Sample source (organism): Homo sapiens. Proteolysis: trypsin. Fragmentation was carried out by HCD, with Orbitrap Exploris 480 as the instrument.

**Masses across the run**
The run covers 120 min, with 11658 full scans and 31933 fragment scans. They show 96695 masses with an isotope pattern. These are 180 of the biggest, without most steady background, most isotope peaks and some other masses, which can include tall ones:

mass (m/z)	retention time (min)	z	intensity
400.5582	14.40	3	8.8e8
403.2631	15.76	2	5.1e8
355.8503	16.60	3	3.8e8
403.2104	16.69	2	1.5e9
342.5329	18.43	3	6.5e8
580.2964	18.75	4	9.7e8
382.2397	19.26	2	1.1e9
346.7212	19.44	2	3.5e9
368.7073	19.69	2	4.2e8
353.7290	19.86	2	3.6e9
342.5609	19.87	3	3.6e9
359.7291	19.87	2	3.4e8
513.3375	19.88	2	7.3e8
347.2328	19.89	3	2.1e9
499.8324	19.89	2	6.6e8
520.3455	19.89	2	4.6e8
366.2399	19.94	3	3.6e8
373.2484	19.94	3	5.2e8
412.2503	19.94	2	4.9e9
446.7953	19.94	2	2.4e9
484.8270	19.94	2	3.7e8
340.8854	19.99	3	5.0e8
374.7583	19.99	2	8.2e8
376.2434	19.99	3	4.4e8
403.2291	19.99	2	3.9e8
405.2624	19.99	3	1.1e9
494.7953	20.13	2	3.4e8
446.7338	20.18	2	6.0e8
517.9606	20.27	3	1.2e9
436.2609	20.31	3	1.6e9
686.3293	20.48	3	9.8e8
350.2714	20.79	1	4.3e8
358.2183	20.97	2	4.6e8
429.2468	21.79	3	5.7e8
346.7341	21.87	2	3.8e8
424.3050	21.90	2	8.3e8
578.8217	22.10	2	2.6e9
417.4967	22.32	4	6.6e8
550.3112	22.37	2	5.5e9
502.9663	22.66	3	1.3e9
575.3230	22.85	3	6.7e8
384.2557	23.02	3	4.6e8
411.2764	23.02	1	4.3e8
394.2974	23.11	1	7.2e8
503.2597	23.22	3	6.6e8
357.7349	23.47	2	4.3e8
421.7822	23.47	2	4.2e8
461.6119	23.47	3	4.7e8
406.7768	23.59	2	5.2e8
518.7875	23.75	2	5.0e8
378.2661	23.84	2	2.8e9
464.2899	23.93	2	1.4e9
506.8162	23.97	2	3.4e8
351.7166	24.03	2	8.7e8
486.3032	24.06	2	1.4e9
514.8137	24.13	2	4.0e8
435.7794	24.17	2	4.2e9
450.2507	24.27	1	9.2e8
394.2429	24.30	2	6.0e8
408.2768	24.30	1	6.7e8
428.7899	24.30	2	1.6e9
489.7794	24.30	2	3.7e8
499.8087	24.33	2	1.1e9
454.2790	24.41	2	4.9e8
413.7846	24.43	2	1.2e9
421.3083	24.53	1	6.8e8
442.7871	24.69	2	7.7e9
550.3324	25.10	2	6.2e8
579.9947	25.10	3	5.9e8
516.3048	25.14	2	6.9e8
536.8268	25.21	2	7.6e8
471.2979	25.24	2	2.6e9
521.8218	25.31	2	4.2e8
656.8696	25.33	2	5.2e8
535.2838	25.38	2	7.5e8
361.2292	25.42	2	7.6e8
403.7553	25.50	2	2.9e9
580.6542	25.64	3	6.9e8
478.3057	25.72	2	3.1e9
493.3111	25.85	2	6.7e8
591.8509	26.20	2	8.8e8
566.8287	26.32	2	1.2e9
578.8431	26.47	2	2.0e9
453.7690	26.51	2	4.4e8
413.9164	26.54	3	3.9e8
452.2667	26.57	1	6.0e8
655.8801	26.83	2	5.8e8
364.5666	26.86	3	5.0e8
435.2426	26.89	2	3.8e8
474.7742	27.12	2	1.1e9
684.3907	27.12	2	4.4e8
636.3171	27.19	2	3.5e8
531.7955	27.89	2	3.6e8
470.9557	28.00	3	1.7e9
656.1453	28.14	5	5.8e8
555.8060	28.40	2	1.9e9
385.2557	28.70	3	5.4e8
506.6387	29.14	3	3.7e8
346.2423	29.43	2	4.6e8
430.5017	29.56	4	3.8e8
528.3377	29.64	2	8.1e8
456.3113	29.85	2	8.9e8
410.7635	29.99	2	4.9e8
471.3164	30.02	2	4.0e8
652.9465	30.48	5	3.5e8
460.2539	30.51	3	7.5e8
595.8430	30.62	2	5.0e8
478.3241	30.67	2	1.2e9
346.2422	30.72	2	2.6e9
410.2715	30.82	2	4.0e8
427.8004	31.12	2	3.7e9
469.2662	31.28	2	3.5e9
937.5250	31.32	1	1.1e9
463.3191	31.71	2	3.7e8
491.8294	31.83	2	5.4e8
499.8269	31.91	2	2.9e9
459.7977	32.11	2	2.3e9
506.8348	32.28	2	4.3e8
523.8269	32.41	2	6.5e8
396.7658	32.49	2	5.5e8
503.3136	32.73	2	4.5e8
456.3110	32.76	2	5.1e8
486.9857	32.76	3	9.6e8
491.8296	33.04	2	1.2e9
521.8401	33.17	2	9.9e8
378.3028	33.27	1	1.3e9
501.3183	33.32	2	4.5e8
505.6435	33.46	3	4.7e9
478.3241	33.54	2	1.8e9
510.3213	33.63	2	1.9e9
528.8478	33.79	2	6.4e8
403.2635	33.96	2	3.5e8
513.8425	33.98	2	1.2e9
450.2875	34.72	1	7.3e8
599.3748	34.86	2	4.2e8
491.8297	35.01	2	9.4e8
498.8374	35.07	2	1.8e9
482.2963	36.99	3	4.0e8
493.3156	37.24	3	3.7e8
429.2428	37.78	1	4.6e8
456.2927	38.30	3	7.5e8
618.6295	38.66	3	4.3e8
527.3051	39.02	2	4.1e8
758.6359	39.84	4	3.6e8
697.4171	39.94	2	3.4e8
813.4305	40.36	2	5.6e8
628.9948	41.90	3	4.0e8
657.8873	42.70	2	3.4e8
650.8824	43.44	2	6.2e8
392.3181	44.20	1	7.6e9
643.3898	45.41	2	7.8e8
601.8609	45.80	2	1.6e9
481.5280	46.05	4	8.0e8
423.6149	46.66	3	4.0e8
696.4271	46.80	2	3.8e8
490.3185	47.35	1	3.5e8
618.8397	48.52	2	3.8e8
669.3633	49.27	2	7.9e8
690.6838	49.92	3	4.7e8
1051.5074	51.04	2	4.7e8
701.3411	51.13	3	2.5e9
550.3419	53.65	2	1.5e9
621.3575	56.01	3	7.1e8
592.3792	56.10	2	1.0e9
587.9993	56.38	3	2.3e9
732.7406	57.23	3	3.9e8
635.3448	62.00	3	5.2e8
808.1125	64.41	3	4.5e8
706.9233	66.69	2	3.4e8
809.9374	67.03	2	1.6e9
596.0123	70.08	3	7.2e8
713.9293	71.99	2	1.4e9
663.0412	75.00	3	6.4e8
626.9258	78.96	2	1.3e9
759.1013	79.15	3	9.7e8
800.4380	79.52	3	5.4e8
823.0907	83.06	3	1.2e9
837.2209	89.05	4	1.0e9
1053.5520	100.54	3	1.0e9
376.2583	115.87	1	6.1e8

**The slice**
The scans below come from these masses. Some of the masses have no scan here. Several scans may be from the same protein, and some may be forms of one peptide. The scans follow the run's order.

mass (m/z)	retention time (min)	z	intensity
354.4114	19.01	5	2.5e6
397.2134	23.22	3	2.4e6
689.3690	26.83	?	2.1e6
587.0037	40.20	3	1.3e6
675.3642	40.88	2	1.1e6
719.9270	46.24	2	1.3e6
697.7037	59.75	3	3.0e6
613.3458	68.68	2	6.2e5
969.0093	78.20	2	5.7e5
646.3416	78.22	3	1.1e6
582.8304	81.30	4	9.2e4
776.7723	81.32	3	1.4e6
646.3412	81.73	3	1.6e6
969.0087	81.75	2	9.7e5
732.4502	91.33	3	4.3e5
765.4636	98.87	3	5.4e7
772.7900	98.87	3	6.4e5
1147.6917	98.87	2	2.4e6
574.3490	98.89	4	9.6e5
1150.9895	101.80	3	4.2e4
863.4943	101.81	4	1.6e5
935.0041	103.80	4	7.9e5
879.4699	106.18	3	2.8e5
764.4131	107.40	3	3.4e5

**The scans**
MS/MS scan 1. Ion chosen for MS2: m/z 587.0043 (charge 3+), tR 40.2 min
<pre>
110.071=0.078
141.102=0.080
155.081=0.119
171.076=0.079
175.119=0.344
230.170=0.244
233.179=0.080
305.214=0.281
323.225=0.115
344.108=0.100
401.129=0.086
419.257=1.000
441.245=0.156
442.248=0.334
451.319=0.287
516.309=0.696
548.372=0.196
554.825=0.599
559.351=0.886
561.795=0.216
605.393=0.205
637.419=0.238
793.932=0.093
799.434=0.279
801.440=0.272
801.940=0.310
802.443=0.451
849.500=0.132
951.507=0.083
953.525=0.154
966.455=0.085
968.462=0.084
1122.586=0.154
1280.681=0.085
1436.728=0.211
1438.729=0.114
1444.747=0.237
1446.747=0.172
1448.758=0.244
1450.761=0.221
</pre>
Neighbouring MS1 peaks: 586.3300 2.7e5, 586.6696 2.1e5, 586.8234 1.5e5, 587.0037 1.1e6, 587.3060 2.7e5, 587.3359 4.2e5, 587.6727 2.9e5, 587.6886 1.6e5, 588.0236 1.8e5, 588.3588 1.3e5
Labelled peaks: 451.32 [y_1 +K(tmtpro)], 637.42 [y_3 +SV], 849.50 [y_5 +PD], 1122.59 [b_7], 561.80 [b_7(2+)], 305.21 [intact tag]
Possible peptides:
#1 (tmtpro)-FRQSSPDSVK(tmtpro) (confidence 0.90)
Source protein: Collagen alpha-3(VI) chain (COL6A3, P12111)

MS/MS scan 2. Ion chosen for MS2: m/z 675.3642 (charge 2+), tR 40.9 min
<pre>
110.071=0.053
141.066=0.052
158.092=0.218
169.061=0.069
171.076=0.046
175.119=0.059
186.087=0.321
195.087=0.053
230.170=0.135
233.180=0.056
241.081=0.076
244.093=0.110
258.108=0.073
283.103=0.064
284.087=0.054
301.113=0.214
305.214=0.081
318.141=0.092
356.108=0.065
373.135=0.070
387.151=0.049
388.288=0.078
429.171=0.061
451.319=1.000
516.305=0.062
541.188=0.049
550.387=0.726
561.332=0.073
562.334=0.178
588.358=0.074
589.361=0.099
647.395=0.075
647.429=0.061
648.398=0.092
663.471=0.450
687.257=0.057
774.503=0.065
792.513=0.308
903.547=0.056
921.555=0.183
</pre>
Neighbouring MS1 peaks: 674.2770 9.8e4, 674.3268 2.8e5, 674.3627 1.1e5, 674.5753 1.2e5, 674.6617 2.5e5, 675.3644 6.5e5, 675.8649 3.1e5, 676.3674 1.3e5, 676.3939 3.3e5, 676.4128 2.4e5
Labelled peaks: 451.32 [y_1 +K(tmtpro)], 550.39 [y_2 +V], 663.47 [y_3 +L], 792.51 [y_4 +E], 921.56 [y_5 +E], 186.09 [b_2 +NA], 301.11 [b_3 +D], 429.17 [b_4 +Q], 687.26 [b_6 +EE], 774.50 [y_4-H2O], 903.55 [y_5-H2O], 516.31 [y_6-H2O(2+)], 169.06 [b_2-NH3], 283.10 [b_3-H2O], 284.09 [b_3-NH3], 541.19 [b_5-NH3], 158.09 [a_2], 244.09 [internal DQ], 258.11 [internal QE], 373.14 [internal DQE], 387.15 [internal QEE], 305.21 [intact tag]
Possible peptides:
#1 NADQEELVK(tmtpro) (confidence 0.99)
Source protein: Collagen alpha-3(VI) chain (COL6A3, P12111)

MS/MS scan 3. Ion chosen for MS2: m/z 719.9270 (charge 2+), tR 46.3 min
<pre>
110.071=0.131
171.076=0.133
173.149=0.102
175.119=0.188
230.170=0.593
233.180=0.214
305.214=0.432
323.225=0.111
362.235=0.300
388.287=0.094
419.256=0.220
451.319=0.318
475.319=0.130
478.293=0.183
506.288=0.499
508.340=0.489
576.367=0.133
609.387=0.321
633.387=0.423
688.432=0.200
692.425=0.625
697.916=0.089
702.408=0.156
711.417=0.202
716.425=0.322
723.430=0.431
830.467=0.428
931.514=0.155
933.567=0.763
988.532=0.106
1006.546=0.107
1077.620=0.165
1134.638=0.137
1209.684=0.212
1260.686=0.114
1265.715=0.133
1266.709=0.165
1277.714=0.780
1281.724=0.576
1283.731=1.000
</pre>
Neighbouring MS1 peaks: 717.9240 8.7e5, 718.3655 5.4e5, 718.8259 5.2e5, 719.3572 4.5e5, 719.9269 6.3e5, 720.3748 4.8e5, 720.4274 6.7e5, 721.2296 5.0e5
Labelled peaks: 451.32 [y_1 +K(tmtpro)], 508.34 [y_2 +G], 609.39 [y_3 +T], 723.43 [y_4 +N], 933.57 [y_6 +PL], 1077.62 [y_8 +GS], 362.24 [b_1 +(tmtpro)-G], 419.26 [b_2 +G], 506.29 [b_3 +S], 716.43 [b_5 +PL], 830.47 [b_6 +N], 931.51 [b_7 +T], 988.53 [b_8 +G], 478.29 [a_3], 688.43 [a_5], 711.42 [prec-NH3(2+)], 305.21 [intact tag]
Possible peptides:
#1 (tmtpro)-GGSPLNTGK(tmtpro) (confidence 0.99)
Source protein: Collagen alpha-3(VI) chain (COL6A3, P12111)

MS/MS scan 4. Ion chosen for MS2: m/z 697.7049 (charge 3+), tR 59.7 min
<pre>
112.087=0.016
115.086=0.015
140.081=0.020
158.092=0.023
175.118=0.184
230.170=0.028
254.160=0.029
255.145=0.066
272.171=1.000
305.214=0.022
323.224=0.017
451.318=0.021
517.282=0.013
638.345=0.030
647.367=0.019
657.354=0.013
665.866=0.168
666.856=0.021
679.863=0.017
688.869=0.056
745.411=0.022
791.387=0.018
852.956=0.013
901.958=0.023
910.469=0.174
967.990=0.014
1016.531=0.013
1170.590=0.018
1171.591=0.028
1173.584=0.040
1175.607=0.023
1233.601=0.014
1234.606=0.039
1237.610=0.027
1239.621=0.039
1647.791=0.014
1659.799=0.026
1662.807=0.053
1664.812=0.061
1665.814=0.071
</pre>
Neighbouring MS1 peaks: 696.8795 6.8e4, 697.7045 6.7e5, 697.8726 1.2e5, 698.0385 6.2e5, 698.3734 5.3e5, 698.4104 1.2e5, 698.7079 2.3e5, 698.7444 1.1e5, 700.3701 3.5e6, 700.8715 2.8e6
Labelled peaks: 175.12 [y_1 +R], 272.17 [y_2 +P], 647.37 [b_3 +(tmtpro)-NID], 517.28 [b_6(2+) +RTE], 638.35 [b_8(2+) +LQ(deam)], 688.87 [b_9(2+) +T], 745.41 [b_10(2+) +I], 852.96 [b_12(2+) +TN], 910.47 [b_13(2+) +D], 158.09 [y_1-NH3], 254.16 [y_2-H2O], 255.15 [y_2-NH3], 1016.53 [b_6-NH3], 679.86 [b_9-H2O(2+)], 901.96 [b_13-NH3(2+)], 112.09 [imm R-NH3], 305.21 [intact tag]
Possible peptides:
#1 (tmtpro)-NIDRTELQ(deam)TITNDPR (confidence 0.95)
Source protein: Collagen alpha-3(VI) chain (COL6A3, P12111)

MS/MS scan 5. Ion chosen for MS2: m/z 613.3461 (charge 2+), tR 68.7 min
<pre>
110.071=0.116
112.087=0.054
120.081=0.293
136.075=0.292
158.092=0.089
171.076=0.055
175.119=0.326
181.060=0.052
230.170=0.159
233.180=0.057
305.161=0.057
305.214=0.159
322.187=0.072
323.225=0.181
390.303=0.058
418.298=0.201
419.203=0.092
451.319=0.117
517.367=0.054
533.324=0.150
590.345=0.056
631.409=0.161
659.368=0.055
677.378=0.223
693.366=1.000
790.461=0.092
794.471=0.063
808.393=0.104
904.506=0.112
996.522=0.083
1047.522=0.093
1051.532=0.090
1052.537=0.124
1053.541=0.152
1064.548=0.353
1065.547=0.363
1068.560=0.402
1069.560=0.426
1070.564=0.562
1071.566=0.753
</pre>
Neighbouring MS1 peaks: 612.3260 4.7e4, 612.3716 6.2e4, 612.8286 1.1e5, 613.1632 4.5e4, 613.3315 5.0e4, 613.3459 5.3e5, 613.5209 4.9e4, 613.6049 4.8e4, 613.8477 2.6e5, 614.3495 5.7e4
Labelled peaks: 175.12 [y_1 +R], 322.19 [y_2 +F], 693.37 [y_6], 808.39 [y_7 +D], 418.30 [b_1 +(tmtpro)-L], 533.32 [b_2 +D], 590.35 [b_3 +G], 677.38 [b_4 +S], 790.46 [b_5 +I], 904.51 [b_6 +N], 158.09 [y_1-NH3], 305.16 [y_2-NH3], 419.20 [y_3-NH3], 659.37 [b_4-H2O], 390.30 [a_1], 112.09 [imm R-NH3], 120.08 [imm F], 305.21 [intact tag]
Possible peptides:
#1 (tmtpro)-LDGSINFR (confidence 0.99)
Source protein: Collagen alpha-3(VI) chain (COL6A3, P12111)

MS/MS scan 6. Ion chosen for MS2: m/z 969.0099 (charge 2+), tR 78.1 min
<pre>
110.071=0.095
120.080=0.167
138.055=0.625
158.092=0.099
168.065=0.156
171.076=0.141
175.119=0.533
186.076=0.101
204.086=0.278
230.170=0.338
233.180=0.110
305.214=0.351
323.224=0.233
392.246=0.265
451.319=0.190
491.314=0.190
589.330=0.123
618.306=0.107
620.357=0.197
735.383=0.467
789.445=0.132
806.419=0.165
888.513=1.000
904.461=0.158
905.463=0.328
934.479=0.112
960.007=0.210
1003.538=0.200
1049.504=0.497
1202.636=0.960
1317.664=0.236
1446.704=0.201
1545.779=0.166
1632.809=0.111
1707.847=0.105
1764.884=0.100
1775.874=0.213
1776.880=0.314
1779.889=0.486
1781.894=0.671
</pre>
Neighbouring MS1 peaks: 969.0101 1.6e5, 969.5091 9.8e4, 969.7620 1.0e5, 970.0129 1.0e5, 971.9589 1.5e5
Labelled peaks: 175.12 [y_1 +R], 589.33 [y_5], 789.45 [y_7 +SL], 888.51 [y_8 +V], 1003.54 [y_9 +D], 1202.64 [y_11 +AQ], 1317.66 [y_12 +D], 1446.70 [y_13 +E], 1545.78 [y_14 +V], 392.25 [b_1 +(tmtpro)-S], 491.31 [b_2 +V], 620.36 [b_3 +E], 735.38 [b_4 +D], 806.42 [b_5 +A], 934.48 [b_6 +Q], 1049.50 [b_7 +D], 158.09 [y_1-NH3], 960.01 [prec-H2O(2+)], 305.21 [intact tag]
Possible peptides:
#1 (tmtpro)-SVEDAQDVSLALTQ(deam)R (confidence 0.95)
Source protein: Collagen alpha-3(VI) chain (COL6A3, P12111)

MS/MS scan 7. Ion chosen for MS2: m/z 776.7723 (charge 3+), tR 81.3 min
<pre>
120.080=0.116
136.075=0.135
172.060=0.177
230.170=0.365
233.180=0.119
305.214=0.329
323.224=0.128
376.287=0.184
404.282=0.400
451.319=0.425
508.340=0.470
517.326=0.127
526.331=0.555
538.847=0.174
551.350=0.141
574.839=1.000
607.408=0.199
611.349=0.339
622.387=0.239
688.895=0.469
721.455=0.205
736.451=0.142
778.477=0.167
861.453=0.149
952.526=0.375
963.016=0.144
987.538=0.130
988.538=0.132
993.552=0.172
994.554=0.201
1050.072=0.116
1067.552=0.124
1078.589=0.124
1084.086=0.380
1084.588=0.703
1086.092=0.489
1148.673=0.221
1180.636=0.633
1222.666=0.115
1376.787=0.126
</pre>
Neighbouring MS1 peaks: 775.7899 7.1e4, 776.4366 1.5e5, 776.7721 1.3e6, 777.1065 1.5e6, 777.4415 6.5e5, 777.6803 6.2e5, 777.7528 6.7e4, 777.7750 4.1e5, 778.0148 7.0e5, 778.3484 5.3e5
Labelled peaks: 451.32 [y_1 +K(tmtpro)], 508.34 [y_2 +G], 607.41 [y_3 +V], 736.45 [y_4 +E], 952.53 [y_6 +SE], 1067.55 [y_7 +D], 1180.64 [y_8 +I], 963.02 [y_15(2+)], 404.28 [b_1 +(tmtpro)-V], 551.35 [b_2 +F], 622.39 [b_3 +A], 721.46 [b_4 +V], 778.48 [b_5 +G], 517.33 [b_7(2+) +VR], 1148.67 [b_8 +N(deam)], 574.84 [b_8(2+)], 1376.79 [b_10 +ID], 688.90 [b_10(2+)], 861.45 [b_13(2+) +SEE], 376.29 [a_1], 120.08 [imm F], 305.21 [intact tag]
Possible peptides:
#1 (tmtpro)-VFAVGVRN(deam)IDSEEVGK(tmtpro) (confidence 0.99)
Source protein: Collagen alpha-3(VI) chain (COL6A3, P12111)

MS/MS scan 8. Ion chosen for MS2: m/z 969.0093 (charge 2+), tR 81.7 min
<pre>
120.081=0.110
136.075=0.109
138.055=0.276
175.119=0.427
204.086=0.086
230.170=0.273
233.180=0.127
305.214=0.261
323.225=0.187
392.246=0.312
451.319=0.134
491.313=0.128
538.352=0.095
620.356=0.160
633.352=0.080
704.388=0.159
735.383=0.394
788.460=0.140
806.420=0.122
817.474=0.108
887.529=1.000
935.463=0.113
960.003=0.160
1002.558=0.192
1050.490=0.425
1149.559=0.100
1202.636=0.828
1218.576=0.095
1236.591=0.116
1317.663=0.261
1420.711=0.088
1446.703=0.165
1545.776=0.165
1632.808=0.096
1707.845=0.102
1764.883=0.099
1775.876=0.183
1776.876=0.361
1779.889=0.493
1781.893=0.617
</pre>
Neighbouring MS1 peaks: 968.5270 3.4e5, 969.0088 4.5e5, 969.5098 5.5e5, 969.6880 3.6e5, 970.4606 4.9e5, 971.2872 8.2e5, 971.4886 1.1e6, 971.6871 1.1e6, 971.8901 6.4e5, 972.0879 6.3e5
The same precursor as scan 6, but 4 min later. A modification may sit on another residue here, which would move the fragments between the two sites. Shared peaks include that scan's b_3, b_4, b_5, y_1, y_11, y_12, y_13 and y_14.
Labelled peaks: 175.12 [y_1 +R], 788.46 [y_7], 887.53 [y_8 +V], 1002.56 [y_9 +D], 1202.64 [y_11 +AQ(deam)], 1317.66 [y_12 +D], 1446.70 [y_13 +E], 1545.78 [y_14 +V], 392.25 [b_1 +(tmtpro)-S], 491.31 [b_2 +V], 620.36 [b_3 +E], 735.38 [b_4 +D], 806.42 [b_5 +A], 935.46 [b_6 +Q(deam)], 1050.49 [b_7 +D], 1149.56 [b_8 +V], 1236.59 [b_9 +S], 1420.71 [b_11 +LA], 1218.58 [b_9-H2O], 960.00 [prec-H2O(2+)], 305.21 [intact tag]
Possible peptides:
#1 (tmtpro)-SVEDAQ(deam)DVSLALTQR (confidence 0.99)
Source protein: Collagen alpha-3(VI) chain (COL6A3, P12111)

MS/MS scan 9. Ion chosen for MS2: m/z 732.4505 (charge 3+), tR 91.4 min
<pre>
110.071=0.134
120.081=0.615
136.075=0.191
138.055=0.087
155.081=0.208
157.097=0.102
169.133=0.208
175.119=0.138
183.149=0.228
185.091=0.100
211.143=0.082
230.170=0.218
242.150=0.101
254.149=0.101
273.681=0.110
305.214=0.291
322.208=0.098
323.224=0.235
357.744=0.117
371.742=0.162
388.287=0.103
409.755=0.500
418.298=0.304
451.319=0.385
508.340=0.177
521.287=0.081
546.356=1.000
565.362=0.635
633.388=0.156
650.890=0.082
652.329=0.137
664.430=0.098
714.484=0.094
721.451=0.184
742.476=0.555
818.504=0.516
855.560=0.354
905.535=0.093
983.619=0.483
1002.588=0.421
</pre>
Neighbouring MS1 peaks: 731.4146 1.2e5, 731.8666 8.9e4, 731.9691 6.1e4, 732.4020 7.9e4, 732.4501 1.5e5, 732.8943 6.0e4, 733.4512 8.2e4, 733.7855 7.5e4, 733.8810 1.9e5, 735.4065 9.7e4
Labelled peaks: 451.32 [y_1 +K(tmtpro)], 508.34 [y_2 +G], 565.36 [y_3 +G], 664.43 [y_4 +V], 721.45 [y_5 +G], 818.50 [y_6 +P], 409.76 [y_6(2+)], 905.54 [y_7 +S], 1002.59 [y_8 +P], 418.30 [b_1 +(tmtpro)-L], 546.36 [b_2 +Q], 742.48 [b_4 +PV], 855.56 [b_5 +L], 983.62 [b_6 +Q], 714.48 [a_4], 155.08 [internal PG], 157.10 [internal GV], 183.15 [internal PL-CO], 185.09 [internal PS], 211.14 [internal PL], 242.15 [internal LQ], 254.15 [internal PGV], 305.21 [intact tag]
Possible peptides:
#1 (tmtpro)-LQPVLQPLPSPGVGGK(tmtpro) (confidence 0.99)
Source protein: Collagen alpha-3(VI) chain (COL6A3, P12111)

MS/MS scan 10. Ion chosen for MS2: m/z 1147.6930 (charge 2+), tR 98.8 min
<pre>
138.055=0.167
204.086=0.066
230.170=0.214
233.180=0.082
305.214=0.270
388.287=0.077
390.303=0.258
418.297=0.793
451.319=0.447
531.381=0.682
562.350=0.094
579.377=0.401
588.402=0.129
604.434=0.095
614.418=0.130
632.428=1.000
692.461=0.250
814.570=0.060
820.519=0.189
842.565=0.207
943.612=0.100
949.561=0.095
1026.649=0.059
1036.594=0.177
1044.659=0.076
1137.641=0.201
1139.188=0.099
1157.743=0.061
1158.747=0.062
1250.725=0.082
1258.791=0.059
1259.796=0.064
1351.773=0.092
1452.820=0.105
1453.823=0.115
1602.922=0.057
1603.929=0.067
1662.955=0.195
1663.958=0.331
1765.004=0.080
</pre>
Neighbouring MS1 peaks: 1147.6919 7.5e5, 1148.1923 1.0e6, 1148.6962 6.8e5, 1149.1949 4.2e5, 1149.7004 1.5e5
Labelled peaks: 451.32 [y_1 +K(tmtpro)], 579.38 [y_2 +Q], 692.46 [y_3 +I], 820.52 [y_4 +Q], 949.56 [y_5 +E], 1036.59 [y_6 +S], 1137.64 [y_7 +T], 1250.73 [y_8 +L], 1351.77 [y_9 +T], 1452.82 [y_10 +T], 1662.96 [y_12 +PI], 418.30 [b_1 +(tmtpro)-L], 531.38 [b_2 +L], 632.43 [b_3 +T], 842.57 [b_5 +PI], 943.61 [b_6 +T], 1044.66 [b_7 +T], 1157.74 [b_8 +L], 1258.79 [b_9 +T], 1602.92 [b_12 +SEQ], 562.35 [y_2-NH3], 614.42 [b_3-H2O], 1026.65 [b_7-H2O], 390.30 [a_1], 604.43 [a_3], 814.57 [a_5], 1139.19 [prec-NH3(2+)], 305.21 [intact tag], 1158.75 [b_8 13C], 1259.80 [b_9 13C], 1453.82 [y_10 13C], 1603.93 [b_12 13C], 1663.96 [y_12 13C]
Possible peptides:
#1 (tmtpro)-LLTPITTLTSEQIQK(tmtpro) (confidence 0.99)
Source protein: Collagen alpha-3(VI) chain (COL6A3, P12111)

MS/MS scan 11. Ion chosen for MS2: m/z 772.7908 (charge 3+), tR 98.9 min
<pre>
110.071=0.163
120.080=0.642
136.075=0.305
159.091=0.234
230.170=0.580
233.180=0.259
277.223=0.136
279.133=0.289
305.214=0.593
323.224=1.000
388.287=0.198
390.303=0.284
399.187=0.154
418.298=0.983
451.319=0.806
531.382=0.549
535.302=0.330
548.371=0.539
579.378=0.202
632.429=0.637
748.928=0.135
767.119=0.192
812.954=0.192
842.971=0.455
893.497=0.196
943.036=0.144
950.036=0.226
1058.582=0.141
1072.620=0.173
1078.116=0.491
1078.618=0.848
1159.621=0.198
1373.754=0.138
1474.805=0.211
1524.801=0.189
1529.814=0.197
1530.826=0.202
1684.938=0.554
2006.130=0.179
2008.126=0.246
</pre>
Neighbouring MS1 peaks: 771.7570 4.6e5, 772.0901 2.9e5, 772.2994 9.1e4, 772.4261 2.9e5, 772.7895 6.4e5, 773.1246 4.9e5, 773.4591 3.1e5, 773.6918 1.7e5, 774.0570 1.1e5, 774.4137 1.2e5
Relative to scan 10, this peptide measures about 21.98 Da heavier. Recurring here: that scan's b_1, b_2, b_3, y_1 and y_2. Moved by the same mass: that scan's y_6 to 1058.58, y_7 to 1159.62, y_9 to 1373.75, y_10 to 1474.81, y_12 to 1684.94.
Labelled peaks: 451.32 [y_1 +K(tmtpro)], 579.38 [y_2 +Q], 1058.58 [y_6], 1159.62 [y_7 +T], 1373.75 [y_9 +TL], 1474.81 [y_10 +T], 1684.94 [y_12 +PI], 842.97 [y_12(2+)], 893.50 [y_13(2+) +T], 950.04 [y_14(2+) +L], 418.30 [b_1 +(tmtpro)-L], 531.38 [b_2 +L], 632.43 [b_3 +T], 390.30 [a_1], 767.12 [prec-NH3(3+)], 305.21 [intact tag]
Possible peptides:
#1 (tmtpro)-LLTPITTLTSEQIQK(tmtpro) and a sodium ion in place of a proton (+21.982 Da), position not fixed by the fragments (confidence 0.90)
Source protein: Collagen alpha-3(VI) chain (COL6A3, P12111)

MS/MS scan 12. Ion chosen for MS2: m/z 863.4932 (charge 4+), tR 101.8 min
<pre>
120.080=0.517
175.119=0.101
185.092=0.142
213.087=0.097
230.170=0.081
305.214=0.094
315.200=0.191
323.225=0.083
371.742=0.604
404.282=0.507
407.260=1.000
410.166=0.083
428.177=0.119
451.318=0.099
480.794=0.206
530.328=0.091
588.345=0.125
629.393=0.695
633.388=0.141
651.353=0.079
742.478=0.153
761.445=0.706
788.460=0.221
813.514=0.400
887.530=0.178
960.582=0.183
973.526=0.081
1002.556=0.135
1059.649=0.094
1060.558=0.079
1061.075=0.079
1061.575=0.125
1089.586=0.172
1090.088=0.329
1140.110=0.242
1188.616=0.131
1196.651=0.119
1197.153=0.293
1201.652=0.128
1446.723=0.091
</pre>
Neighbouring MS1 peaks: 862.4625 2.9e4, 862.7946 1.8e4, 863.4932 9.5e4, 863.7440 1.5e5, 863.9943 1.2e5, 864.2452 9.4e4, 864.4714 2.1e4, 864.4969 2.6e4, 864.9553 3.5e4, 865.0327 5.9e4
Relative to scan 8, the neutral mass is about 1513.94 Da heavier. Recurring here: that scan's y_1, y_7, y_8 and y_9.
Labelled peaks: 175.12 [y_1 +R], 588.35 [y_5], 788.46 [y_7 +SL], 887.53 [y_8 +V], 1002.56 [y_9 +D], 1201.65 [y_11 +AQ], 1061.08 [y_17(2+)], 1089.59 [y_18(2+) +G], 1140.11 [y_19(2+) +T], 1196.65 [y_20(2+) +I], 404.28 [b_1 +(tmtpro)-V], 629.39 [b_3 +PQ], 742.48 [b_4 +I], 813.51 [b_5 +A], 960.58 [b_6 +F], 1059.65 [b_7 +V], 120.08 [imm F], 305.21 [intact tag], 1061.58 [y_17(2+) 13C], 1090.09 [y_18(2+) 13C], 1197.15 [y_20(2+) 13C]
Possible peptides:
#1 (tmtpro)-VPQIAFVITGGK(tmtpro)SVEDAQDVSLALTQR (confidence 0.99)
Source protein: Collagen alpha-3(VI) chain (COL6A3, P12111)

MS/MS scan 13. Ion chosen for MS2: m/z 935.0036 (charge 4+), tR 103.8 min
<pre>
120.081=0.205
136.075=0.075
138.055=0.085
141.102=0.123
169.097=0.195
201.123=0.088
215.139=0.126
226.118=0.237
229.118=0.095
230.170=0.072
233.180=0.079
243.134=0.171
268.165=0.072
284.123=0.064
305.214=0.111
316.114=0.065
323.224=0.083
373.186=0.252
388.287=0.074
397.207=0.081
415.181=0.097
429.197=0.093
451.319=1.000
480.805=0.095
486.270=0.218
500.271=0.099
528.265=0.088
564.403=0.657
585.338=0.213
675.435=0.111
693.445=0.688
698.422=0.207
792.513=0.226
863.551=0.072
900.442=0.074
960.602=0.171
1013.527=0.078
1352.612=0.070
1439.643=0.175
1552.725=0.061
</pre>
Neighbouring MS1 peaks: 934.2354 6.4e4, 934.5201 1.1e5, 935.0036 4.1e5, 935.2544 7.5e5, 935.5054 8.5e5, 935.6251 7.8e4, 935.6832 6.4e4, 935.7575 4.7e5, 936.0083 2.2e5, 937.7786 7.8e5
Labelled peaks: 451.32 [y_1 +K(tmtpro)], 564.40 [y_2 +L], 693.45 [y_3 +E], 792.51 [y_4 +V], 863.55 [y_5 +A], 960.60 [y_6 +P], 480.81 [y_6(2+)], 243.13 [b_2 +IE], 429.20 [b_4 +EG], 528.27 [b_5 +V], 900.44 [b_8 +PQF], 1013.53 [b_9 +L], 675.44 [y_3-H2O], 215.14 [a_2], 500.27 [a_5], 141.10 [internal PA-CO], 169.10 [internal PA], 201.12 [internal IS], 226.12 [internal PQ], 229.12 [internal EV], 268.17 [internal PAV], 284.12 [internal DPA], 316.11 [internal EEG], 373.19 [internal PQF], 397.21 [internal PAVE], 415.18 [internal EEGV], 486.27 [internal PQFL], 585.34 [internal PQFLV], 698.42 [internal PQFLVL], 120.08 [imm F], 305.21 [intact tag]
Possible peptides:
#1 IEEGVPQFLVLISSGK(tmtpro)SDDEVDDPAVELK(tmtpro) (confidence 0.90)
Source protein: Collagen alpha-3(VI) chain (COL6A3, P12111)

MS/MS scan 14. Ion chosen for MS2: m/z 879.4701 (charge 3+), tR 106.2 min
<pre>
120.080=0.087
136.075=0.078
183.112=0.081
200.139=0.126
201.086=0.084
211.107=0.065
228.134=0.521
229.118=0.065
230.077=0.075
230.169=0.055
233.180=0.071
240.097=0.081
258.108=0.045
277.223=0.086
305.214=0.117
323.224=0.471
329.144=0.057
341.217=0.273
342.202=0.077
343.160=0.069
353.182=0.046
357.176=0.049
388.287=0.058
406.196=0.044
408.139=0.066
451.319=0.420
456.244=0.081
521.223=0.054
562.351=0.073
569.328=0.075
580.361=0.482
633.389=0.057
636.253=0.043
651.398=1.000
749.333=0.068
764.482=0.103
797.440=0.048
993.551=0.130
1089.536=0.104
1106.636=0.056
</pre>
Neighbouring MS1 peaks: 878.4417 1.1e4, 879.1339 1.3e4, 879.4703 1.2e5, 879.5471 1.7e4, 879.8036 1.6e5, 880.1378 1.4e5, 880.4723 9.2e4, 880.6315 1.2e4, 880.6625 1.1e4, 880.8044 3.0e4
Labelled peaks: 451.32 [y_1 +K(tmtpro)], 580.36 [y_2 +E], 651.40 [y_3 +A], 764.48 [y_4 +I], 993.55 [y_6 +DN], 1106.64 [y_7 +L], 228.13 [b_2 +LN], 341.22 [b_3 +L], 569.33 [b_5 +LD], 797.44 [b_7 +LD], 1089.54 [b_9 +YE], 562.35 [y_2-H2O], 633.39 [y_3-H2O], 211.11 [b_2-NH3], 200.14 [a_2], 201.09 [internal AE], 229.12 [internal LD], 230.08 [internal DN], 240.10 [internal EQ-H2O], 258.11 [internal EQ], 329.14 [internal AEQ], 342.20 [internal LLD], 343.16 [internal LDN], 357.18 [internal QLD], 406.20 [internal YEL], 408.14 [internal DYE], 456.24 [internal NLLD], 521.22 [internal LDYE], 136.08 [imm Y], 305.21 [intact tag]
Possible peptides:
#1 LNLLDLDYELAEQLDNIAEK(tmtpro) (confidence 0.99)
Source protein: Collagen alpha-3(VI) chain (COL6A3, P12111)

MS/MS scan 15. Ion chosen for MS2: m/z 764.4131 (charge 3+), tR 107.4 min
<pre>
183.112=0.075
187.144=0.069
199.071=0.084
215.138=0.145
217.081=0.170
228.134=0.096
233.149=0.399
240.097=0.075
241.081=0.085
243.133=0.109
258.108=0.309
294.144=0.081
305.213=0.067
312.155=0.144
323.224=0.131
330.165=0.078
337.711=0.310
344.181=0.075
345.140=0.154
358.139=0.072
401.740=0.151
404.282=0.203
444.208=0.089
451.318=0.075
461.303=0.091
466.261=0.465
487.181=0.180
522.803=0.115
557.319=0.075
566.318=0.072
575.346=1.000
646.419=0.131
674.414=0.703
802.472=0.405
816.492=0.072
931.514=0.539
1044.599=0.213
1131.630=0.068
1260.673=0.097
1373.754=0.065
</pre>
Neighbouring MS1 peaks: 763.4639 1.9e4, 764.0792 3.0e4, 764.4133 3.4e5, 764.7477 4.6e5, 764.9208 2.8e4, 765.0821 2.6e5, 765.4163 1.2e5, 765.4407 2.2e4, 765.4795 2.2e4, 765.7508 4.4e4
Labelled peaks: 233.15 [y_2 +TL], 404.28 [b_1 +(tmtpro)-V], 461.30 [b_2 +G], 575.35 [b_3 +N], 674.41 [b_4 +V], 802.47 [b_5 +Q], 931.51 [b_6 +E], 1044.60 [b_7 +L], 1131.63 [b_8 +S], 1260.67 [b_9 +E], 1373.75 [b_10 +L], 215.14 [y_2-H2O], 344.18 [y_3-H2O], 646.42 [a_4], 199.07 [internal SE-H2O], 217.08 [internal SE], 228.13 [internal VQ], 240.10 [internal QE-H2O], 243.13 [internal EL], 258.11 [internal QE], 312.16 [internal ELS-H2O], 330.17 [internal ELS], 345.14 [internal SEQ], 444.21 [internal SEQV], 305.21 [intact tag]
Possible peptides:
#1 (tmtpro)-VGNVQELSELSEQVLETL (confidence 0.99)
Source protein: Collagen alpha-3(VI) chain (COL6A3, P12111)

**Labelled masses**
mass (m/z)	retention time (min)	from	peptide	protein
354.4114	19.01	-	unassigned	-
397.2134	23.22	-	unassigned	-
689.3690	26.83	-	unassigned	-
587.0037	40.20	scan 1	(tmtpro)-FRQSSPDSVK(tmtpro)	COL6A3
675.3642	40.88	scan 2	NADQEELVK(tmtpro)	COL6A3
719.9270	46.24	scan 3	(tmtpro)-GGSPLNTGK(tmtpro)	COL6A3
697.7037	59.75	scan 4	(tmtpro)-NIDRTELQ(deam)TITNDPR	COL6A3
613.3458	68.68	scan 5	(tmtpro)-LDGSINFR	COL6A3
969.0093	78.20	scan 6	(tmtpro)-SVEDAQDVSLALTQ(deam)R	COL6A3
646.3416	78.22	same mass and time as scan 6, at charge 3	(tmtpro)-SVEDAQDVSLALTQ(deam)R	COL6A3
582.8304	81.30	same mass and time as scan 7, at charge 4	(tmtpro)-VFAVGVRN(deam)IDSEEVGK(tmtpro)	COL6A3
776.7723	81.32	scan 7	(tmtpro)-VFAVGVRN(deam)IDSEEVGK(tmtpro)	COL6A3
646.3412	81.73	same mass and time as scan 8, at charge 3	(tmtpro)-SVEDAQ(deam)DVSLALTQR	COL6A3
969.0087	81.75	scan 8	(tmtpro)-SVEDAQ(deam)DVSLALTQR	COL6A3
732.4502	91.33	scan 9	(tmtpro)-LQPVLQPLPSPGVGGK(tmtpro)	COL6A3
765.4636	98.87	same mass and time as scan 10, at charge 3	(tmtpro)-LLTPITTLTSEQIQK(tmtpro)	COL6A3
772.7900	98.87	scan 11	(tmtpro)-LLTPITTLTSEQIQK(tmtpro), carrying a sodium ion in place of a proton (+21.982 Da) at an undetermined site	COL6A3
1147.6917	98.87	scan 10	(tmtpro)-LLTPITTLTSEQIQK(tmtpro)	COL6A3
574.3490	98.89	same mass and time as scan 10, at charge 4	(tmtpro)-LLTPITTLTSEQIQK(tmtpro)	COL6A3
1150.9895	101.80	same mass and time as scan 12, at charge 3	(tmtpro)-VPQIAFVITGGK(tmtpro)SVEDAQDVSLALTQR	COL6A3
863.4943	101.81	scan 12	(tmtpro)-VPQIAFVITGGK(tmtpro)SVEDAQDVSLALTQR	COL6A3
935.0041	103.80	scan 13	IEEGVPQFLVLISSGK(tmtpro)SDDEVDDPAVELK(tmtpro)	COL6A3
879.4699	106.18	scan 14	LNLLDLDYELAEQLDNIAEK(tmtpro)	COL6A3
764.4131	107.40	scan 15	(tmtpro)-VGNVQELSELSEQVLETL	COL6A3

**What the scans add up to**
- Scans 1, 2, 3, 4, 5, 6, 7, 8, 9, 10, 11, 12, 13, 14 and 15: 13 peptides of Collagen alpha-3(VI) chain (COL6A3, P12111). These scans cover residues 1216-1231, 1332-1360, 1372-1380, 1404-1418, 1510-1518, 1577-1591, 1644-1651, 1743-1769, 1773-1788, 1799-1816, 1937-1946 and 2008-2027 of its 3177 residues.